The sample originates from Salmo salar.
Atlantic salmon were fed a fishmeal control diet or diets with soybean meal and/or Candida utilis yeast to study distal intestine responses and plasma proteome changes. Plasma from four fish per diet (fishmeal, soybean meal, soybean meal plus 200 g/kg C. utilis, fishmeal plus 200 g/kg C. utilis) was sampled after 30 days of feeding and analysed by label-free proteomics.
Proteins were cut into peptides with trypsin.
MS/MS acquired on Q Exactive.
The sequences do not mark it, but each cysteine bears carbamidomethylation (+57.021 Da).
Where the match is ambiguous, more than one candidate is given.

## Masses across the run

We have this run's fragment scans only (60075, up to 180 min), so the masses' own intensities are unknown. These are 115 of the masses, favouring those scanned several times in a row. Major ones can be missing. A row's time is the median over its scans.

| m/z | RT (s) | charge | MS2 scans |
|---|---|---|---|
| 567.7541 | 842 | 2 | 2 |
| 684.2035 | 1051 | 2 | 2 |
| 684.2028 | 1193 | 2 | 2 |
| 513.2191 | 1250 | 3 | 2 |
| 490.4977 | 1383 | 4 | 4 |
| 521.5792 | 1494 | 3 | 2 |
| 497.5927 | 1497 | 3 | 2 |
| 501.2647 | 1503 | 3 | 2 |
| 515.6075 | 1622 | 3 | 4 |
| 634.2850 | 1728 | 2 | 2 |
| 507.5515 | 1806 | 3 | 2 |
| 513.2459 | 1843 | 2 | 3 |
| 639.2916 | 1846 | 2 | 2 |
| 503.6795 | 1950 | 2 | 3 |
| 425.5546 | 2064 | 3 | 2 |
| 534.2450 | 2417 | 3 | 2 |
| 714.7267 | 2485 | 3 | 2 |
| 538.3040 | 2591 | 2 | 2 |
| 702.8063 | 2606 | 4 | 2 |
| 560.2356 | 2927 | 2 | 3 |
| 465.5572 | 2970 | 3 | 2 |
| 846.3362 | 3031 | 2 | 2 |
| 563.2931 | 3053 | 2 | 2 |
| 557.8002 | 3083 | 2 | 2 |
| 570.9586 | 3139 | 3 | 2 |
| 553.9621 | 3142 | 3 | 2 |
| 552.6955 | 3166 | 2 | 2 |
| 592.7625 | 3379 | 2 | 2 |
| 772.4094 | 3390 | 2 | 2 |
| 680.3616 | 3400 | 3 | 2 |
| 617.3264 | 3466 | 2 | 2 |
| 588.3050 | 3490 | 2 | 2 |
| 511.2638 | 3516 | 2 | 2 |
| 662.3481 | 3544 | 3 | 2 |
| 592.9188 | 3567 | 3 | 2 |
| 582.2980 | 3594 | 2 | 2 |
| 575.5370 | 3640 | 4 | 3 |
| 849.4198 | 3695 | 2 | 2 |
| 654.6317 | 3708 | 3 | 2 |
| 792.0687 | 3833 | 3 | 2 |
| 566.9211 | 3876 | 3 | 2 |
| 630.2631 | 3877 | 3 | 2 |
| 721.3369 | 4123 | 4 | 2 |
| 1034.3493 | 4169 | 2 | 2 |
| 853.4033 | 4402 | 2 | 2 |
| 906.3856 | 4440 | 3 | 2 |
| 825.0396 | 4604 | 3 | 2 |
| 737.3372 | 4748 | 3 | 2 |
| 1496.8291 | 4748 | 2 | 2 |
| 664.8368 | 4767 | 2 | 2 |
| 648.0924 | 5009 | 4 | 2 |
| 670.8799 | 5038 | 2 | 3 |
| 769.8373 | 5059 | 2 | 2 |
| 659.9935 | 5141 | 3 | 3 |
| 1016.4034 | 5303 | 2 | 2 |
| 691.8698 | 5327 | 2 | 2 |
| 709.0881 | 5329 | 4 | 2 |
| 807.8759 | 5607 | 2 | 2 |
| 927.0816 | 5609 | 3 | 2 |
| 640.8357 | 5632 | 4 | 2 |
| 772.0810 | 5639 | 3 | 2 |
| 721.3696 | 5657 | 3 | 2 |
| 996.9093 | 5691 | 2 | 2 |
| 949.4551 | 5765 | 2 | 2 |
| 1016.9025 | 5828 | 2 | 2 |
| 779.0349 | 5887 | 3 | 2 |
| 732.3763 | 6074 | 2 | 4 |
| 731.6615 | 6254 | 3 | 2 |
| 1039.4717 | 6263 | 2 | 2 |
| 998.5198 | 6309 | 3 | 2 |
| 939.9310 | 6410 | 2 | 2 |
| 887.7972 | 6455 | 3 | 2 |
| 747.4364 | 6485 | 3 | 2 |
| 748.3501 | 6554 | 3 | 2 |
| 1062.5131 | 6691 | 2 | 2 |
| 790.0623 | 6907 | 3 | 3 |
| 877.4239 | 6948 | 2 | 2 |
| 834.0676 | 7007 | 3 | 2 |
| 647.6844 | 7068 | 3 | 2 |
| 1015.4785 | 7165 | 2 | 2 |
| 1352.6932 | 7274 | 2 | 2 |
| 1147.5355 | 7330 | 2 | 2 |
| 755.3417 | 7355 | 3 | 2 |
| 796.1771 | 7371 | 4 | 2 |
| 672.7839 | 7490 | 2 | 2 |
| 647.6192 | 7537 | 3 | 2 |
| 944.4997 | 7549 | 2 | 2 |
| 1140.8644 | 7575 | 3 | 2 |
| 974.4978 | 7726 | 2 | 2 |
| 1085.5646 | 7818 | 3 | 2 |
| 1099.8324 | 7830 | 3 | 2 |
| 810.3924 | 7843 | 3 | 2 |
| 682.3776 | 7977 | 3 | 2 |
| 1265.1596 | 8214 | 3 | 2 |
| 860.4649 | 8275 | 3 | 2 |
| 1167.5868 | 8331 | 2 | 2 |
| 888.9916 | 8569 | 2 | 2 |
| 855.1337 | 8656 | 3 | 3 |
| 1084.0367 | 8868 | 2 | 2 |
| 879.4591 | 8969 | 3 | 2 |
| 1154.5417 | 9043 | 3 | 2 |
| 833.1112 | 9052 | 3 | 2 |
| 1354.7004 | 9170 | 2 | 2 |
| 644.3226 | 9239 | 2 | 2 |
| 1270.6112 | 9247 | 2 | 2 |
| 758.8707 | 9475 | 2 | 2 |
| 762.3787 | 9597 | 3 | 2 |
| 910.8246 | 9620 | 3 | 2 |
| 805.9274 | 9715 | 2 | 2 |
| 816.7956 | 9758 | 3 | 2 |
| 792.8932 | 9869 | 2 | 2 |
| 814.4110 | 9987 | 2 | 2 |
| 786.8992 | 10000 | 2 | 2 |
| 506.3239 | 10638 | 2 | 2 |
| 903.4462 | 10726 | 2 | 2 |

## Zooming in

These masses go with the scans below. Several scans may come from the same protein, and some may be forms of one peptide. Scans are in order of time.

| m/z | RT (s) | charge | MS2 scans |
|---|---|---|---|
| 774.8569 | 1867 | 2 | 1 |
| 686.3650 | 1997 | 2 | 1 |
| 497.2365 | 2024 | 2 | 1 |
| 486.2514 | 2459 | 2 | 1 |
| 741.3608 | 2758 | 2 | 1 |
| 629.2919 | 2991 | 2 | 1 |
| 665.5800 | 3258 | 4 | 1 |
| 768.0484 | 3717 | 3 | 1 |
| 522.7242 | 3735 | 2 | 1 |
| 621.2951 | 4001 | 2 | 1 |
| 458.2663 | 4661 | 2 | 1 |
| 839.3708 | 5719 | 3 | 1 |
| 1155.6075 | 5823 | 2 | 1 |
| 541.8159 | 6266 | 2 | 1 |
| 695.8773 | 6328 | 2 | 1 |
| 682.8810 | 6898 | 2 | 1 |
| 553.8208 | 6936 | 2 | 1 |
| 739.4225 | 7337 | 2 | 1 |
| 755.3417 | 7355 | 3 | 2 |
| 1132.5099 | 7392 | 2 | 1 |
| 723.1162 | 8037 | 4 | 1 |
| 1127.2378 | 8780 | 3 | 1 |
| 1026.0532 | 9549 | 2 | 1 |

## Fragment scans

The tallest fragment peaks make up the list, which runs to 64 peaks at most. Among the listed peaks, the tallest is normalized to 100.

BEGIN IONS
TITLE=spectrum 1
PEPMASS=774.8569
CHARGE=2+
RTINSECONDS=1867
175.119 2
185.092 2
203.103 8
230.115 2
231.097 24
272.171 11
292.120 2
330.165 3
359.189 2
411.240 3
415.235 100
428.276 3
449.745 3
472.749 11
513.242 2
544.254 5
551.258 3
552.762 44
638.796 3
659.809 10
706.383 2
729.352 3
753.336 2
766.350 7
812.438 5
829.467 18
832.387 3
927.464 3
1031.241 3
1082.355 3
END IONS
Peak annotations: y1 175.119, y2 272.171, y3 428.276, y7 829.467, y7^2 415.235, y8^2 472.749, y9^2 552.762, y11^2 659.809, b2 231.097, b3 330.165, y7-NH3 812.438, y8-NH3 927.464, y9-NH3^2 544.254, a2 203.103, precursor-NH3^2 766.350
Peptide matches:
1. TEVDCN[Deamidated]SNSLRPR	very strong
Protein: Alpha-2-macroglobulin isoform X2 (LOC106612536, A0ABM3FAW6)

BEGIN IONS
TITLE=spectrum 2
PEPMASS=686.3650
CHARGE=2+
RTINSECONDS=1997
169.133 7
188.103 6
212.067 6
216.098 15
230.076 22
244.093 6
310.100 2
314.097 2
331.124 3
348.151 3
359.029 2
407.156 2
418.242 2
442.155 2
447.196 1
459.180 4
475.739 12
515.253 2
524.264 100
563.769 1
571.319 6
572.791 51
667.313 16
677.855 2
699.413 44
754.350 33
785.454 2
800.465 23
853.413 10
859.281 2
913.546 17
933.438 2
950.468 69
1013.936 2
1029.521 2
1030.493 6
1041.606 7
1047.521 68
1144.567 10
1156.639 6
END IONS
Peak annotations: y3 418.242, y6 699.413, y7 800.465, y8 913.546, y9 1041.606, y10 1156.639, b2 216.098, b3 331.124, b4 459.180, b3-NH3 314.097, b4-NH3 442.155, a2 188.103, precursor-NH3^2 677.855
Peptide matches:
1. NTDQLTPAIRDK	very strong
Protein: Alpha-2-macroglobulin isoform X2 (LOC106612536, A0ABM3FAW6)
Probably mixed in: NNPPPVSGGSQYR/2 at m/z 686.83, with y6 667.313, y7 754.350, y8 853.413, y9 950.468, y10 1047.521, y11 1144.567

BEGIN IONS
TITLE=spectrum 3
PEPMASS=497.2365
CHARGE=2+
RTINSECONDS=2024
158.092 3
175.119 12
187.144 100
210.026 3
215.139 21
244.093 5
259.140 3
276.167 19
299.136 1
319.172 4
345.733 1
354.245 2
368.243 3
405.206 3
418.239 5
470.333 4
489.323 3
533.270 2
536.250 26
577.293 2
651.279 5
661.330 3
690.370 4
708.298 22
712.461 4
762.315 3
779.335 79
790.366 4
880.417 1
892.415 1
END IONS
Peak annotations: y1 175.119, y2 276.167, y3 405.206, y4 536.250, y5 651.279, y6 708.298, y7 779.335, y8 892.415, b2 215.139, y1-NH3 158.092, y2-NH3 259.140, y7-NH3 762.315, a2 187.144, int AGD 244.093
Peptide matches:
1. TLAGDMETR	very strong
Protein: Alpha-2-macroglobulin isoform X2 (LOC106612536, A0ABM3FAW6)

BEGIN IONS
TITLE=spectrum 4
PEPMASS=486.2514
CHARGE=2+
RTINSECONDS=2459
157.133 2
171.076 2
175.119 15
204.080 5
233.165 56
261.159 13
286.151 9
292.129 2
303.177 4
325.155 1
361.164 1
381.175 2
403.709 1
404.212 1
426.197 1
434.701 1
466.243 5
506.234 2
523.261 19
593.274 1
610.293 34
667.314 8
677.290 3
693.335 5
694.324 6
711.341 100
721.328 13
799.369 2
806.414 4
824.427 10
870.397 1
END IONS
Peak annotations: y1 175.119, y2 303.177, y3 466.243, y4 523.261, y5 610.293, y6 711.341, y7 824.427, b2 261.159, y2-NH3 286.151, y4-NH3 506.234, y6-H2O 693.335, y7-H2O 806.414, y7-H2O^2 403.709, a2 233.165, int YQ 292.129
Peptide matches:
1. FLTSGYQR	very strong
Protein: Alpha-2-macroglobulin isoform X2 (LOC106612536, A0ABM3FAW6)

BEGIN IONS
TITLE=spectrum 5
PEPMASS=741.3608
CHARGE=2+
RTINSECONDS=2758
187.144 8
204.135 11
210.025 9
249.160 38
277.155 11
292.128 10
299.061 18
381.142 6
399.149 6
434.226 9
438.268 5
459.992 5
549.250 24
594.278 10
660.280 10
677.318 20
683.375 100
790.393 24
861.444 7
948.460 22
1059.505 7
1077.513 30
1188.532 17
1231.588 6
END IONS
Peak annotations: y2 204.135, y4 434.226, y5 549.250, y6 677.318, y7 790.393, y8 861.444, y9 948.460, y10 1077.513, b2 277.155, y6-NH3 660.280, y10-H2O 1059.505, y11-NH3 1188.532, y11-H2O^2 594.278, a2 249.160, int YQ 292.128
Peptide matches:
1. LYQESALQDTEGK	very strong
Protein: Alpha-2-macroglobulin isoform X2 (LOC106612536, A0ABM3FAW6)

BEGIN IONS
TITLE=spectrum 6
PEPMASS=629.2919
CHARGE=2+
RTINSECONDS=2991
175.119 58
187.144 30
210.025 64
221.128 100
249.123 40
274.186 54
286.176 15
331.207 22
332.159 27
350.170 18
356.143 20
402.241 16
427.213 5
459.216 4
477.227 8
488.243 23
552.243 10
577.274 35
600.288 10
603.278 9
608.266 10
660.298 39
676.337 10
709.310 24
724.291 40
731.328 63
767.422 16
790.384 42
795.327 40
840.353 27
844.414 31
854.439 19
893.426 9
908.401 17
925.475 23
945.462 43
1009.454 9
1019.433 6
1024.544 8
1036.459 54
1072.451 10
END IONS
Peak annotations: y1 175.119, y4 552.243, y6 724.291, y7 795.327, y9 1009.454, b2 249.123, b3 350.170, y4-CH4SO 488.243, y7-CH4SO 731.328, y8-CH4SO 844.414, y9-CH4SO 945.462, b3-H2O 332.159, a2 221.128, int TLA 286.176
Peptide matches:
1. TFTLAGDM[Oxidation]ETR	very strong
Protein: Alpha-2-macroglobulin isoform X2 (LOC106612536, A0ABM3FAW6)

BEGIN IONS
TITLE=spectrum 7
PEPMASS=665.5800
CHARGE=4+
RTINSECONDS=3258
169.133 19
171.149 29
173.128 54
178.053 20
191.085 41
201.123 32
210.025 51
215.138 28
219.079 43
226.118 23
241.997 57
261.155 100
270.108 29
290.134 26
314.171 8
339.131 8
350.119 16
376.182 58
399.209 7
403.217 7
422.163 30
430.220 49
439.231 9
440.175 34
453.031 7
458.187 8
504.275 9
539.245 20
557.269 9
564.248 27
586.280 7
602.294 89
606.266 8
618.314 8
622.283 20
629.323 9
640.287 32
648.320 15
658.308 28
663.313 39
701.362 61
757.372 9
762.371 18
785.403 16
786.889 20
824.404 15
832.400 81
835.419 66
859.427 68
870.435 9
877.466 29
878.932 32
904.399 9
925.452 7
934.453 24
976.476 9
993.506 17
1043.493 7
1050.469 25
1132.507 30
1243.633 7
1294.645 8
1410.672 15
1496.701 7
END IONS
Peak annotations: y2 261.155, y3 376.182, y4 504.275, y5 618.314, y8 993.506, y10 1243.633, y14^2 786.889, y15^2 835.419, y16^2 878.932, y8-NH3 976.476, y16-NH3^2 870.435, y17-NH3^2 934.453, b3-H2O 270.108, b5-H2O 458.187, b7-H2O 658.308, b8-H2O 757.372, int TST 290.134, int PSGGQH 564.248
Peptide matches:
1. EGTSTVTVQSPSGGQHLFEVNKN[Deamidated]NK	moderate
2. EGTSTVTVQSPSGGQHLFEVNKNN[Deamidated]K	very weak
Too few site-determining ions to place the modification firmly.
Protein: Alpha-2-macroglobulin isoform X2 (LOC106612536, A0ABM3FAW6)

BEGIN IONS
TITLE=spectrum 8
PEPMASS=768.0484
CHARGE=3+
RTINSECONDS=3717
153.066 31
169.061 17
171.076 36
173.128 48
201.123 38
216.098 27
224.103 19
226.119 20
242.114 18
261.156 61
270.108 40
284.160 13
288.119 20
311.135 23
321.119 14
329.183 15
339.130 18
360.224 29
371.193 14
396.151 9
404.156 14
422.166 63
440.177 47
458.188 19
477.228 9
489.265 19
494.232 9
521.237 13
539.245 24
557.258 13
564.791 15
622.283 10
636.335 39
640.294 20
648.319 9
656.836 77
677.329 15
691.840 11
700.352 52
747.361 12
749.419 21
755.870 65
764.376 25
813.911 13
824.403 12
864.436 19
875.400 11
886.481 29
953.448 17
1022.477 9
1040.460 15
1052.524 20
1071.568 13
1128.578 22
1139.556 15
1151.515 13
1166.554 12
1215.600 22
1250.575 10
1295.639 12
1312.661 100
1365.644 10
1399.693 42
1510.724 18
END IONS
Peak annotations: y2 261.156, y3 360.224, y4 489.265, y5 636.335, y6 749.419, y7 886.481, y10 1128.578, y10^2 564.791, y11 1215.600, y12 1312.661, y12^2 656.836, y13 1399.693, y13^2 700.352, y14^2 764.376, y15^2 813.911, y16^2 864.436, b3 288.119, y12-NH3 1295.639, y12-NH3^2 648.319, y13-NH3^2 691.840, y14-NH3 1510.724, y14-NH3^2 755.870, b2-H2O 169.061, b3-H2O 270.108, b5-H2O 458.188, b6-H2O 557.258, int TV-CO 173.128, int TV 201.123, int QS 216.098, int PSG-H2O 224.103, int PSG 242.114, int TVQ 329.183
Peptide matches:
1. EGTSTVTVQSPSGGQHLFEVNK	very strong
Protein: Alpha-2-macroglobulin isoform X2 (LOC106612536, A0ABM3FAW6)

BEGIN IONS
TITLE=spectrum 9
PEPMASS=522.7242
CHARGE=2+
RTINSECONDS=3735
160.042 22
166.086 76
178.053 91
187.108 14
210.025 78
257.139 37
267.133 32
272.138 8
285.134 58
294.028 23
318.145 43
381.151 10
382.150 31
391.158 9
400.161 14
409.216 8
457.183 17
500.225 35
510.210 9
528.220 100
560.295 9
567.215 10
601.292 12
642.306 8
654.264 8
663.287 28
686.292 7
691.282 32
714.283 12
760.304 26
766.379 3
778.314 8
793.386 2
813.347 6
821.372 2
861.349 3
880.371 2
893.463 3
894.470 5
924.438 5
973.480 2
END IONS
Peak annotations: y1 166.086, y2 267.133, b2 285.134, b3 400.161, b4 457.183, b5 528.220, b6 691.282, b7 778.314, b3-H2O 382.150, b5-H2O 510.210, b8-H2O 861.349, a2 257.139, a5 500.225, a6 663.287, int FDGA 391.158
Peptide matches:
1. HFDGAYSTF	very strong
Protein: Alpha-2-macroglobulin isoform X2 (LOC106612536, A0ABM3FAW6)

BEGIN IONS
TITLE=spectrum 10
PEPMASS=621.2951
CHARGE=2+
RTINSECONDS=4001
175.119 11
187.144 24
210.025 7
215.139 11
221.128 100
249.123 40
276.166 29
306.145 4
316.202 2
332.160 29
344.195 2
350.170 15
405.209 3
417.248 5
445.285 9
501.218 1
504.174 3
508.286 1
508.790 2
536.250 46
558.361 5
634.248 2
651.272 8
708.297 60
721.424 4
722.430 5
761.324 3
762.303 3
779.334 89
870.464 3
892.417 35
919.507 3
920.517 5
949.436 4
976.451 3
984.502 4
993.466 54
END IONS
Against scan 6, the neutral mass is about 15.99 Da lighter. The peaks in common include scan 6's b2, b3 and y1. Moved by the same mass: that scan's y4 to 536.250, y6 to 708.297, y7 to 779.334, y9 to 993.466.
Peak annotations: y1 175.119, y2 276.166, y3 405.209, y4 536.250, y5 651.272, y6 708.297, y7 779.334, y8 892.417, y9 993.466, b2 249.123, b3 350.170, y5-NH3 634.248, y7-H2O 761.324, y7-NH3 762.303, b3-H2O 332.160, a2 221.128, int TL-CO 187.144, int TL 215.139
Peptide matches:
1. TFTLAGDMETR	very strong
Protein: Alpha-2-macroglobulin isoform X2 (LOC106612536, A0ABM3FAW6)

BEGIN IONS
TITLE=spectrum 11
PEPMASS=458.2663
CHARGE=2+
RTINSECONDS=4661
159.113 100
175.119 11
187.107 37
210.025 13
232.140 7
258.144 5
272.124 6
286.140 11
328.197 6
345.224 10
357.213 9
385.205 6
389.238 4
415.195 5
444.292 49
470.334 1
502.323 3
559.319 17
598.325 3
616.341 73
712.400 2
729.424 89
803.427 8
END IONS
Peak annotations: y1 175.119, y2 232.140, y3 345.224, y4 444.292, y5 559.319, y6 616.341, y7 729.424, b2 187.107, b4 357.213, y3-NH3 328.197, y6-H2O 598.325, y7-NH3 712.400, a2 159.113, int GDV 272.124, int LGD 286.140, int VLGD 385.205
Peptide matches:
1. SVLGDVLGR	very strong
Protein: Alpha-2-macroglobulin isoform X2 (LOC106612536, A0ABM3FAW6)

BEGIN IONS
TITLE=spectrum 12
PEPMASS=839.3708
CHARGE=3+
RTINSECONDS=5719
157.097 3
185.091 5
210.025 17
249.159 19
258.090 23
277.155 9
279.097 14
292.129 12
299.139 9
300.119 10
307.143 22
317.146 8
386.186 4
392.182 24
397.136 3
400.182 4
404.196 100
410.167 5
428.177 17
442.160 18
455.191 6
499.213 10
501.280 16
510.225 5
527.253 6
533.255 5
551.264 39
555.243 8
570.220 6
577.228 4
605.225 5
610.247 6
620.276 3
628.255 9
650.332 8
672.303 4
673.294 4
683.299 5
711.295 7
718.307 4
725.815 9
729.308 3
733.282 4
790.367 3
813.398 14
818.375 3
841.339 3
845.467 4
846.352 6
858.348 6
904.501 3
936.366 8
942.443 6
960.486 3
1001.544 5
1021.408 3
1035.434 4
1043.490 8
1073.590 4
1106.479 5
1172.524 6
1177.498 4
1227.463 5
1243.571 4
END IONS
Peak annotations: y2 307.143, y3 404.196, y4 551.264, y5 650.332, y6 813.398, y7 942.443, y8 1043.490, y9 1172.524, y10 1243.571, b2 277.155, b3 392.182, b4 555.243, b5 718.307, y3-H2O 386.186, y4-H2O 533.255, a2 249.159, a4 527.253, int PS-CO 157.097, int PS 185.091, int PC 258.090, int YD 279.097, int YQ 292.129, int PSD 300.119, int QPSD 428.177, int YDY 442.160, int YYQ 455.191, int PSDQA 499.213, int DYYQ 570.220, int YDYY 605.225, int PSDQAE 628.255
Peptide matches:
1. IYDYYQPSDQAETEYVFPCK	very strong
Protein: Alpha-2-macroglobulin isoform X2 (LOC106612536, A0ABM3FAW6)

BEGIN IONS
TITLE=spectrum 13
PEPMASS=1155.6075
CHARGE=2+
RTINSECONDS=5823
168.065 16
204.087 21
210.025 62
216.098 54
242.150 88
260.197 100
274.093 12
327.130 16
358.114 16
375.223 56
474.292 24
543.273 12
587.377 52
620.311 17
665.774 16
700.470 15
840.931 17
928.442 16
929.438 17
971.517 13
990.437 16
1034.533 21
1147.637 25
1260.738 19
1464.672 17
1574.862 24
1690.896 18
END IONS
Peak annotations: y2 260.197, y3 375.223, y4 474.292, y5 587.377, y10 1147.637, y11 1260.738, y18^2 1034.533, b2 242.150, b5 620.311, int QS 216.098
Peptide matches:
1. LQSQYN[Deamidated]GKELTTNMIIVDLK via the M+1 peak	strong
Protein: Alpha-2-macroglobulin isoform X2 (LOC106612536, A0ABM3FAW6)

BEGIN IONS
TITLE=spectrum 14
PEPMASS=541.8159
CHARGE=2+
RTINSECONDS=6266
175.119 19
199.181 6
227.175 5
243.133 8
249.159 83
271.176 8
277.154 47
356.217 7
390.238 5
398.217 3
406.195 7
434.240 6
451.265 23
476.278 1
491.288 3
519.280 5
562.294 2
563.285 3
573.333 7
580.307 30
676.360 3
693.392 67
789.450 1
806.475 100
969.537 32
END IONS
Peak annotations: y1 175.119, y3 451.265, y4 580.307, y5 693.392, y6 806.475, y7 969.537, b2 277.154, b3 390.238, y2-NH3 271.176, y3-NH3 434.240, y4-H2O 562.294, y4-NH3 563.285, y5-NH3 676.360, y6-NH3 789.450, a2 249.159, int IL-CO 199.181, int IL 227.175, int LE 243.133, int ILE 356.217, int LEY 406.195, int YILE 519.280
Peptide matches:
1. IYILEYLR	very strong
Protein: Alpha-2-macroglobulin isoform X2 (LOC106612536, A0ABM3FAW6)

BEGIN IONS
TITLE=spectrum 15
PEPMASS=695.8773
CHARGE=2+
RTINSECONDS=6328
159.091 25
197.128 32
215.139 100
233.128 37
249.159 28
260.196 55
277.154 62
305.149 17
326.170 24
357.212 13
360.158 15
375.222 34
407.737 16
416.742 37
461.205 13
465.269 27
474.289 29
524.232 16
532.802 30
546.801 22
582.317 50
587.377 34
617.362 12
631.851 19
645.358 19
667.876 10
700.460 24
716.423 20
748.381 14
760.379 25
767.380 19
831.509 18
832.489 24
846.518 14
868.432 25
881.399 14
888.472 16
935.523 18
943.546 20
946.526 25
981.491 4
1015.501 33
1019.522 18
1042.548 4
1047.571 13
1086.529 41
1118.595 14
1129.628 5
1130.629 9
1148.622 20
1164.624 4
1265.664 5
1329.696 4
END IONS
Peak annotations: y2 260.196, y3 375.222, y4 474.289, y5 587.377, y6 700.460, y7 831.509, y8 946.526, y9 1047.571, y10 1148.622, y3-H2O 357.212, y7-NH3^2 407.737, b3-H2O 326.170, a2 215.139, int N[Deamidated]MI 360.158, int TN[Deamidated]MI 461.205
Peptide matches:
1. ELTTN[Deamidated]MIIVDLK	weak
2. ELTTN[Deamidated]MILVDLK	weak
Leucine and isoleucine cannot be told apart here.
Protein: Alpha-2-macroglobulin isoform X2 (LOC106612536, A0ABM3FAW6)

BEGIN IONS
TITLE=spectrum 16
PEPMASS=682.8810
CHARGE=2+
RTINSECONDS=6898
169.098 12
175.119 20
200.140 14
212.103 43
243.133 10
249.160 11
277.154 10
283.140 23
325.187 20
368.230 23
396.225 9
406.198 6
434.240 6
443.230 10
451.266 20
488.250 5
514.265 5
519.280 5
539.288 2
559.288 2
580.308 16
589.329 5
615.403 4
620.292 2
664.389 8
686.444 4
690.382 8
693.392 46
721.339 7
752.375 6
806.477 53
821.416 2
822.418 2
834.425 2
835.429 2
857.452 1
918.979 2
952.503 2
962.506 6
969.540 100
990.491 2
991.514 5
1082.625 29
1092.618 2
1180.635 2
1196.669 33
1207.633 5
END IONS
Relative to scan 14, this peptide measures about 282.13 Da heavier. Recurring here: that scan's y1, y3, y4, y5, y6 and y7. Shifted by that mass: scan 14's b2 to 559.288 (b5 here).
Peak annotations: y1 175.119, y3 451.266, y4 580.308, y5 693.392, y6 806.477, y7 969.540, y8 1082.625, y9 1196.669, b2 169.098, b3 283.140, b4 396.225, b5 559.288, y3-NH3 434.240, a4 368.230, int PN 212.103, int LE 243.133, int IY-CO 249.160, int IY 277.154, int PNI 325.187, int LEY 406.198, int PNIY 488.250, int YILE 519.280
Peptide matches:
1. APNIYILEYLR	very strong
Protein: Alpha-2-macroglobulin isoform X2 (LOC106612536, A0ABM3FAW6)

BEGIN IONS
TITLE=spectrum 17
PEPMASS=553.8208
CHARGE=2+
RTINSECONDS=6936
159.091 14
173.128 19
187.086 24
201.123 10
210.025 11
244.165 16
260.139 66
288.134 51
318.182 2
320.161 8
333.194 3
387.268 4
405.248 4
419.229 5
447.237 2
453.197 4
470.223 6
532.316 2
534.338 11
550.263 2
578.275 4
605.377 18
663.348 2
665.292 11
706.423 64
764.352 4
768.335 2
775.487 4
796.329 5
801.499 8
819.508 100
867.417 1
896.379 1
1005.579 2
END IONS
Peak annotations: y3 387.268, y4 534.338, y5 605.377, y6 706.423, y7 819.508, y8 1005.579, b2 288.134, y7-H2O 801.499, a2 260.139, int AFV 318.182, int TAF 320.161, int TAFV 419.229, immonium W 159.091
Peptide matches:
1. TWLTAFVLR	very strong
Protein: Alpha-2-macroglobulin isoform X2 (LOC106612536, A0ABM3FAW6)

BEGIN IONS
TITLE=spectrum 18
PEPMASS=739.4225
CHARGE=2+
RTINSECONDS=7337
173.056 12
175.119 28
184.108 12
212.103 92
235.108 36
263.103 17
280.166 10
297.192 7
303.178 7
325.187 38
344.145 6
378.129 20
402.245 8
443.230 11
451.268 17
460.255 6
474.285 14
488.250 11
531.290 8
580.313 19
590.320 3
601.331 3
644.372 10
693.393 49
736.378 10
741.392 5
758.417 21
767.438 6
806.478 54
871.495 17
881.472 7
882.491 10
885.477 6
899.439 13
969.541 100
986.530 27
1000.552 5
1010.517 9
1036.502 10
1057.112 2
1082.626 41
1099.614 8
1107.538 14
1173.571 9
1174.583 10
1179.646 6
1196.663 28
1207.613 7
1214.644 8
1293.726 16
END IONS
Relative to scan 16, this peptide measures about 113.08 Da heavier. The peaks in common include that scan's y1, y3, y4, y5, y6, y7, y8 and y9.
Peak annotations: y1 175.119, y3 451.268, y4 580.313, y5 693.393, y6 806.478, y7 969.541, y8 1082.626, y9 1196.663, y10 1293.726, y9-NH3 1179.646, y9-NH3^2 590.320, int PN-CO 184.108, int PN 212.103, int PNI 325.187, int PNIY 488.250, int PNIYI 601.331
Peptide matches:
1. LAPNIYILEYLR	very strong
Protein: Alpha-2-macroglobulin isoform X2 (LOC106612536, A0ABM3FAW6)

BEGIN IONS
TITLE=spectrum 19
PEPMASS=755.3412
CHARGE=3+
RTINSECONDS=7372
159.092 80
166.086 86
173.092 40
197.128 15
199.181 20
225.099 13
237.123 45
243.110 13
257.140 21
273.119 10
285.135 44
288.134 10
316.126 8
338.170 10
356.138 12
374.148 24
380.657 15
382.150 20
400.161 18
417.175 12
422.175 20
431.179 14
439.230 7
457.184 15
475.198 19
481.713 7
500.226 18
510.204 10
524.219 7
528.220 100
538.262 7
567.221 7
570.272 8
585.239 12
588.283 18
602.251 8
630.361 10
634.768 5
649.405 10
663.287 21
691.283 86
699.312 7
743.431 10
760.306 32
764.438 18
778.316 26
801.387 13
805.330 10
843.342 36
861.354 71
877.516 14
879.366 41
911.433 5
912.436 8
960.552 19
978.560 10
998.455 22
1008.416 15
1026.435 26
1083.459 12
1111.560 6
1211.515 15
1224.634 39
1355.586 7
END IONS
Compared with scan 9, the neutral mass is about 1219.57 Da heavier. The peaks in common include scan 9's b2, b3, b4, b5, b6, b7 and y1.
Peak annotations: y1 166.086, y2 237.123, y3 338.170, b2 285.135, b3 400.161, b4 457.184, b5 528.220, b6 691.283, b7 778.316, b8 879.366, b9 1026.435, b10 1083.459, b11 1211.515, b12^2 634.768, b3-H2O 382.150, b5-H2O 510.204, b7-H2O 760.306, b7-H2O^2 380.657, b8-H2O 861.354, b8-H2O^2 431.179, b9-H2O 1008.416, b16-H2O^2 805.330, a2 257.140, a5 500.226, a6 663.287, int TA 173.092, int GQG 243.110, int QGS 273.119, int TW 288.134, int GSGN 316.126, immonium W 159.092
Peptide matches:
1. HFDGAYSTFGQGSGNTWLTAF	very strong
Protein: Alpha-2-macroglobulin isoform X2 (LOC106612536, A0ABM3FAW6)

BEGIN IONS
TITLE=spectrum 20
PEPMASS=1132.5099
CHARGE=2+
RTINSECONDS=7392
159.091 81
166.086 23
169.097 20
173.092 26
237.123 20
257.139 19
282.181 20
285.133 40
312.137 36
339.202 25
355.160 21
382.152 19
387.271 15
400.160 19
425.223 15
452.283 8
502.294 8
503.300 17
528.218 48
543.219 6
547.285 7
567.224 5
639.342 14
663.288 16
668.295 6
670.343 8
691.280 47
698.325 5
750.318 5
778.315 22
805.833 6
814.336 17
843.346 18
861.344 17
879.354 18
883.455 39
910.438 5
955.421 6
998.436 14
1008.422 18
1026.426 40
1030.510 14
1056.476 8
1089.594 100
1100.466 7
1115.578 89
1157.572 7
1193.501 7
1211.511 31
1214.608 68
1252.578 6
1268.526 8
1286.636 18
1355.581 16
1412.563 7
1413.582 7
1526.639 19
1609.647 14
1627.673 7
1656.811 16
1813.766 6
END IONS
The same neutral mass as scan 19, at another charge and at about the same time. The peaks in common include scan 19's b5, b6, b7, b8, b9, b11, y1 and y2.
Peak annotations: y1 166.086, y2 237.123, b2 285.133, b3 400.160, b5 528.218, b6 691.280, b7 778.315, b8 879.354, b9 1026.426, b11 1211.511, b12 1268.526, b13 1355.581, b14 1412.563, b15 1526.639, b16 1627.673, b16^2 814.336, b17 1813.766, b3-H2O 382.152, b8-H2O 861.344, b9-H2O 1008.422, b11-H2O 1193.501, b16-H2O 1609.647, b16-NH3^2 805.833, b18-NH3^2 955.421, a2 257.139, a6 663.288, a7 750.318, a9 998.436, int TA 173.092, immonium W 159.091
Peptide matches:
1. HFDGAYSTFGQGSGNTWLTAF	very strong
Protein: Alpha-2-macroglobulin isoform X2 (LOC106612536, A0ABM3FAW6)

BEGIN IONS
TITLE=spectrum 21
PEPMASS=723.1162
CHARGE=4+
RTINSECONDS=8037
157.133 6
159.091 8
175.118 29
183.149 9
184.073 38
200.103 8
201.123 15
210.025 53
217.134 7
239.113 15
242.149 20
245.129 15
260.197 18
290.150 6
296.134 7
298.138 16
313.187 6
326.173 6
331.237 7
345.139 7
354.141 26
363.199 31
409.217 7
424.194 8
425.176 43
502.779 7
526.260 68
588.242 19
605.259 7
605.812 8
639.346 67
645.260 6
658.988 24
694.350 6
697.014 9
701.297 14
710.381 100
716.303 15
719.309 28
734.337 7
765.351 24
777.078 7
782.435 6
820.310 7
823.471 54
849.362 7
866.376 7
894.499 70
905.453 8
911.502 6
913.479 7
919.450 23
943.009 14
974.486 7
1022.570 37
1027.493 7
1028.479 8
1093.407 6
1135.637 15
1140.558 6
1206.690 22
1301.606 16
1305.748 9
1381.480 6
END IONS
Peak annotations: y1 175.118, y3 363.199, y4 526.260, y5 639.346, y6 710.381, y7 823.471, y8 894.499, y9 1022.570, y10 1135.637, y11 1206.690, y12 1305.748, b5 605.259, b7 719.309, b8 866.376, y9-H2O^2 502.779, b2-H2O 239.113, b3-NH3 354.141, b4-H2O 424.194, b4-NH3 425.176, b5-NH3 588.242, b6-NH3 645.260, b7-H2O 701.297, b8-NH3 849.362, int QA 200.103, int TV 201.123, int LQ 242.149, int ALQ 313.187, int TQD 345.139
Peptide matches:
1. QQNAYGGFSSTQDTVVALQALALYSTR	very strong
Protein: Alpha-2-macroglobulin isoform X2 (LOC106612536, A0ABM3FAW6)

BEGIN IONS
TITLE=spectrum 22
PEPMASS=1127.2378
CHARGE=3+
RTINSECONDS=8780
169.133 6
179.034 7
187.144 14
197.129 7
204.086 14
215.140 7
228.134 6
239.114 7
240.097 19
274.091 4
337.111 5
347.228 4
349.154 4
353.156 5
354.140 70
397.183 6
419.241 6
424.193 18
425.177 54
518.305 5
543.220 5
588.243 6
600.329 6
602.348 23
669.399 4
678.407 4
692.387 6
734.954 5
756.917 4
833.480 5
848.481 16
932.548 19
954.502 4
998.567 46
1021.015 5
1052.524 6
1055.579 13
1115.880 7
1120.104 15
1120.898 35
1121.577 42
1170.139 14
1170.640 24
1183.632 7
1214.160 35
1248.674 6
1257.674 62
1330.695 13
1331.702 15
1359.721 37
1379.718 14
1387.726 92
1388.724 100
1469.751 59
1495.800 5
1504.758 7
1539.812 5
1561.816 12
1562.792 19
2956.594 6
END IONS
Peak annotations: y10^2 600.329, y12^2 692.387, y13^2 756.917, y18^2 998.567, y20^2 1120.104, y21^2 1170.640, y22^2 1214.160, y23^2 1257.674, y25^2 1359.721, y27^2 1469.751, y13-NH3 1495.800, y23-H2O^2 1248.674, y26-NH3^2 1379.718, b2-H2O 239.114, b2-NH3 240.097, b3-H2O 353.156, b3-NH3 354.140, b4-H2O 424.193, b4-NH3 425.177, b5-NH3 588.243, precursor-NH3^3 1121.577, int NAY 349.154
Peptide matches:
1. QQNAYGGFSSTQDTVVALQ[Deamidated]ALALYSTRVFSR	moderate
2. QQNAYGGFSSTQ[Deamidated]DTVVALQALALYSTRVFSR	very weak
Too few site-determining ions to place the modification firmly.
Protein: Alpha-2-macroglobulin isoform X2 (LOC106612536, A0ABM3FAW6), if the peptide is right

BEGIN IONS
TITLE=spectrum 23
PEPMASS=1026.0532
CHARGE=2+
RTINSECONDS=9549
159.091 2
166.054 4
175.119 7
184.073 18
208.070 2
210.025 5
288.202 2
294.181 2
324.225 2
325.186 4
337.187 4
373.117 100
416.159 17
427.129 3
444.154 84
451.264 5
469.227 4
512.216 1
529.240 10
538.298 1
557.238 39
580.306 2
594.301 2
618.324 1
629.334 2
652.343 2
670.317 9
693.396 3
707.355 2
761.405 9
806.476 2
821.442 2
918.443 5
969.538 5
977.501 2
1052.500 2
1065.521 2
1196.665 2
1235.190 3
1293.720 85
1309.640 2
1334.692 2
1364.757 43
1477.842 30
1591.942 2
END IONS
Against scan 18, this peptide measures about 573.26 Da heavier. Shared peaks include that scan's y1, y3, y4, y5, y6, y7, y9 and y10.
Peak annotations: y1 175.119, y2 288.202, y3 451.264, y4 580.306, y5 693.396, y6 806.476, y7 969.538, y9 1196.665, y10 1293.720, y11 1364.757, y12 1477.842, b3-NH3 373.117, b4-NH3 444.154, b5-NH3 557.238, b6-NH3 670.317, int PNI 325.186
Peptide matches:
1. QNM[Oxidation]ALLAPNIYILEYLR	very strong
Protein: Alpha-2-macroglobulin isoform X2 (LOC106612536, A0ABM3FAW6)

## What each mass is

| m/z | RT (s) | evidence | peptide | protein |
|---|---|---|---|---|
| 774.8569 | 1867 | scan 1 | TEVDCN[Deamidated]SNSLRPR | Alpha-2-macroglobulin isoform X2 (A0ABM3FAW6) |
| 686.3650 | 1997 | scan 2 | NTDQLTPAIRDK | Alpha-2-macroglobulin isoform X2 (A0ABM3FAW6) |
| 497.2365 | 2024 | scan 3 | TLAGDMETR | Alpha-2-macroglobulin isoform X2 (A0ABM3FAW6) |
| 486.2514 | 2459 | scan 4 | FLTSGYQR | Alpha-2-macroglobulin isoform X2 (A0ABM3FAW6) |
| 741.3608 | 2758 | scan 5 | LYQESALQDTEGK | Alpha-2-macroglobulin isoform X2 (A0ABM3FAW6) |
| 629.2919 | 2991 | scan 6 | TFTLAGDM[Oxidation]ETR | Alpha-2-macroglobulin isoform X2 (A0ABM3FAW6) |
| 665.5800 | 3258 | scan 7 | EGTSTVTVQSPSGGQHLFEVNKN[Deamidated]NK (site uncertain) | Alpha-2-macroglobulin isoform X2 (A0ABM3FAW6) |
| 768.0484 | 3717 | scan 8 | EGTSTVTVQSPSGGQHLFEVNK | Alpha-2-macroglobulin isoform X2 (A0ABM3FAW6) |
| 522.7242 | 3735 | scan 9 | HFDGAYSTF | Alpha-2-macroglobulin isoform X2 (A0ABM3FAW6) |
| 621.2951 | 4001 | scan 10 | TFTLAGDMETR | Alpha-2-macroglobulin isoform X2 (A0ABM3FAW6) |
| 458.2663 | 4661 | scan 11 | SVLGDVLGR | Alpha-2-macroglobulin isoform X2 (A0ABM3FAW6) |
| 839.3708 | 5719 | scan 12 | IYDYYQPSDQAETEYVFPCK | Alpha-2-macroglobulin isoform X2 (A0ABM3FAW6) |
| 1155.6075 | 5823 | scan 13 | LQSQYN[Deamidated]GKELTTNMIIVDLK via the M+1 peak | Alpha-2-macroglobulin isoform X2 (A0ABM3FAW6) |
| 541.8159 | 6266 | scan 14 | IYILEYLR | Alpha-2-macroglobulin isoform X2 (A0ABM3FAW6) |
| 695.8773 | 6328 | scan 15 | ELTTN[Deamidated]MIIVDLK (I or L uncertain) | Alpha-2-macroglobulin isoform X2 (A0ABM3FAW6) |
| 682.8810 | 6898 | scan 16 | APNIYILEYLR | Alpha-2-macroglobulin isoform X2 (A0ABM3FAW6) |
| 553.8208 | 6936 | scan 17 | TWLTAFVLR | Alpha-2-macroglobulin isoform X2 (A0ABM3FAW6) |
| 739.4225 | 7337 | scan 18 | LAPNIYILEYLR | Alpha-2-macroglobulin isoform X2 (A0ABM3FAW6) |
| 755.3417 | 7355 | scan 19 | HFDGAYSTFGQGSGNTWLTAF | Alpha-2-macroglobulin isoform X2 (A0ABM3FAW6) |
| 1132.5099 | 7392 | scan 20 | HFDGAYSTFGQGSGNTWLTAF | Alpha-2-macroglobulin isoform X2 (A0ABM3FAW6) |
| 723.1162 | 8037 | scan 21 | QQNAYGGFSSTQDTVVALQALALYSTR | Alpha-2-macroglobulin isoform X2 (A0ABM3FAW6) |
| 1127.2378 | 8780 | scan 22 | QQNAYGGFSSTQDTVVALQ[Deamidated]ALALYSTRVFSR (uncertain) | Alpha-2-macroglobulin isoform X2 (A0ABM3FAW6), if the peptide is right |
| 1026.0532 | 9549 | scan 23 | QNM[Oxidation]ALLAPNIYILEYLR | Alpha-2-macroglobulin isoform X2 (A0ABM3FAW6) |

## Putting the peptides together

- Scans 1, 2, 3, 4, 5, 6, 7, 8, 9, 10, 11, 12, 13, 14, 15, 16, 17, 18, 19, 20, 21 and 23: 20 peptides of Alpha-2-macroglobulin isoform X2 (LOC106612536, A0ABM3FAW6). These scans cover residues 966-974, 992-1020, 1024-1031, 1037-1060, 1160-1170, 1237-1263, 1268-1292, 1294-1306, 1342-1354, 1359-1378 and 1444-1463 of its 1463 residues. Scan 22 may belong here too.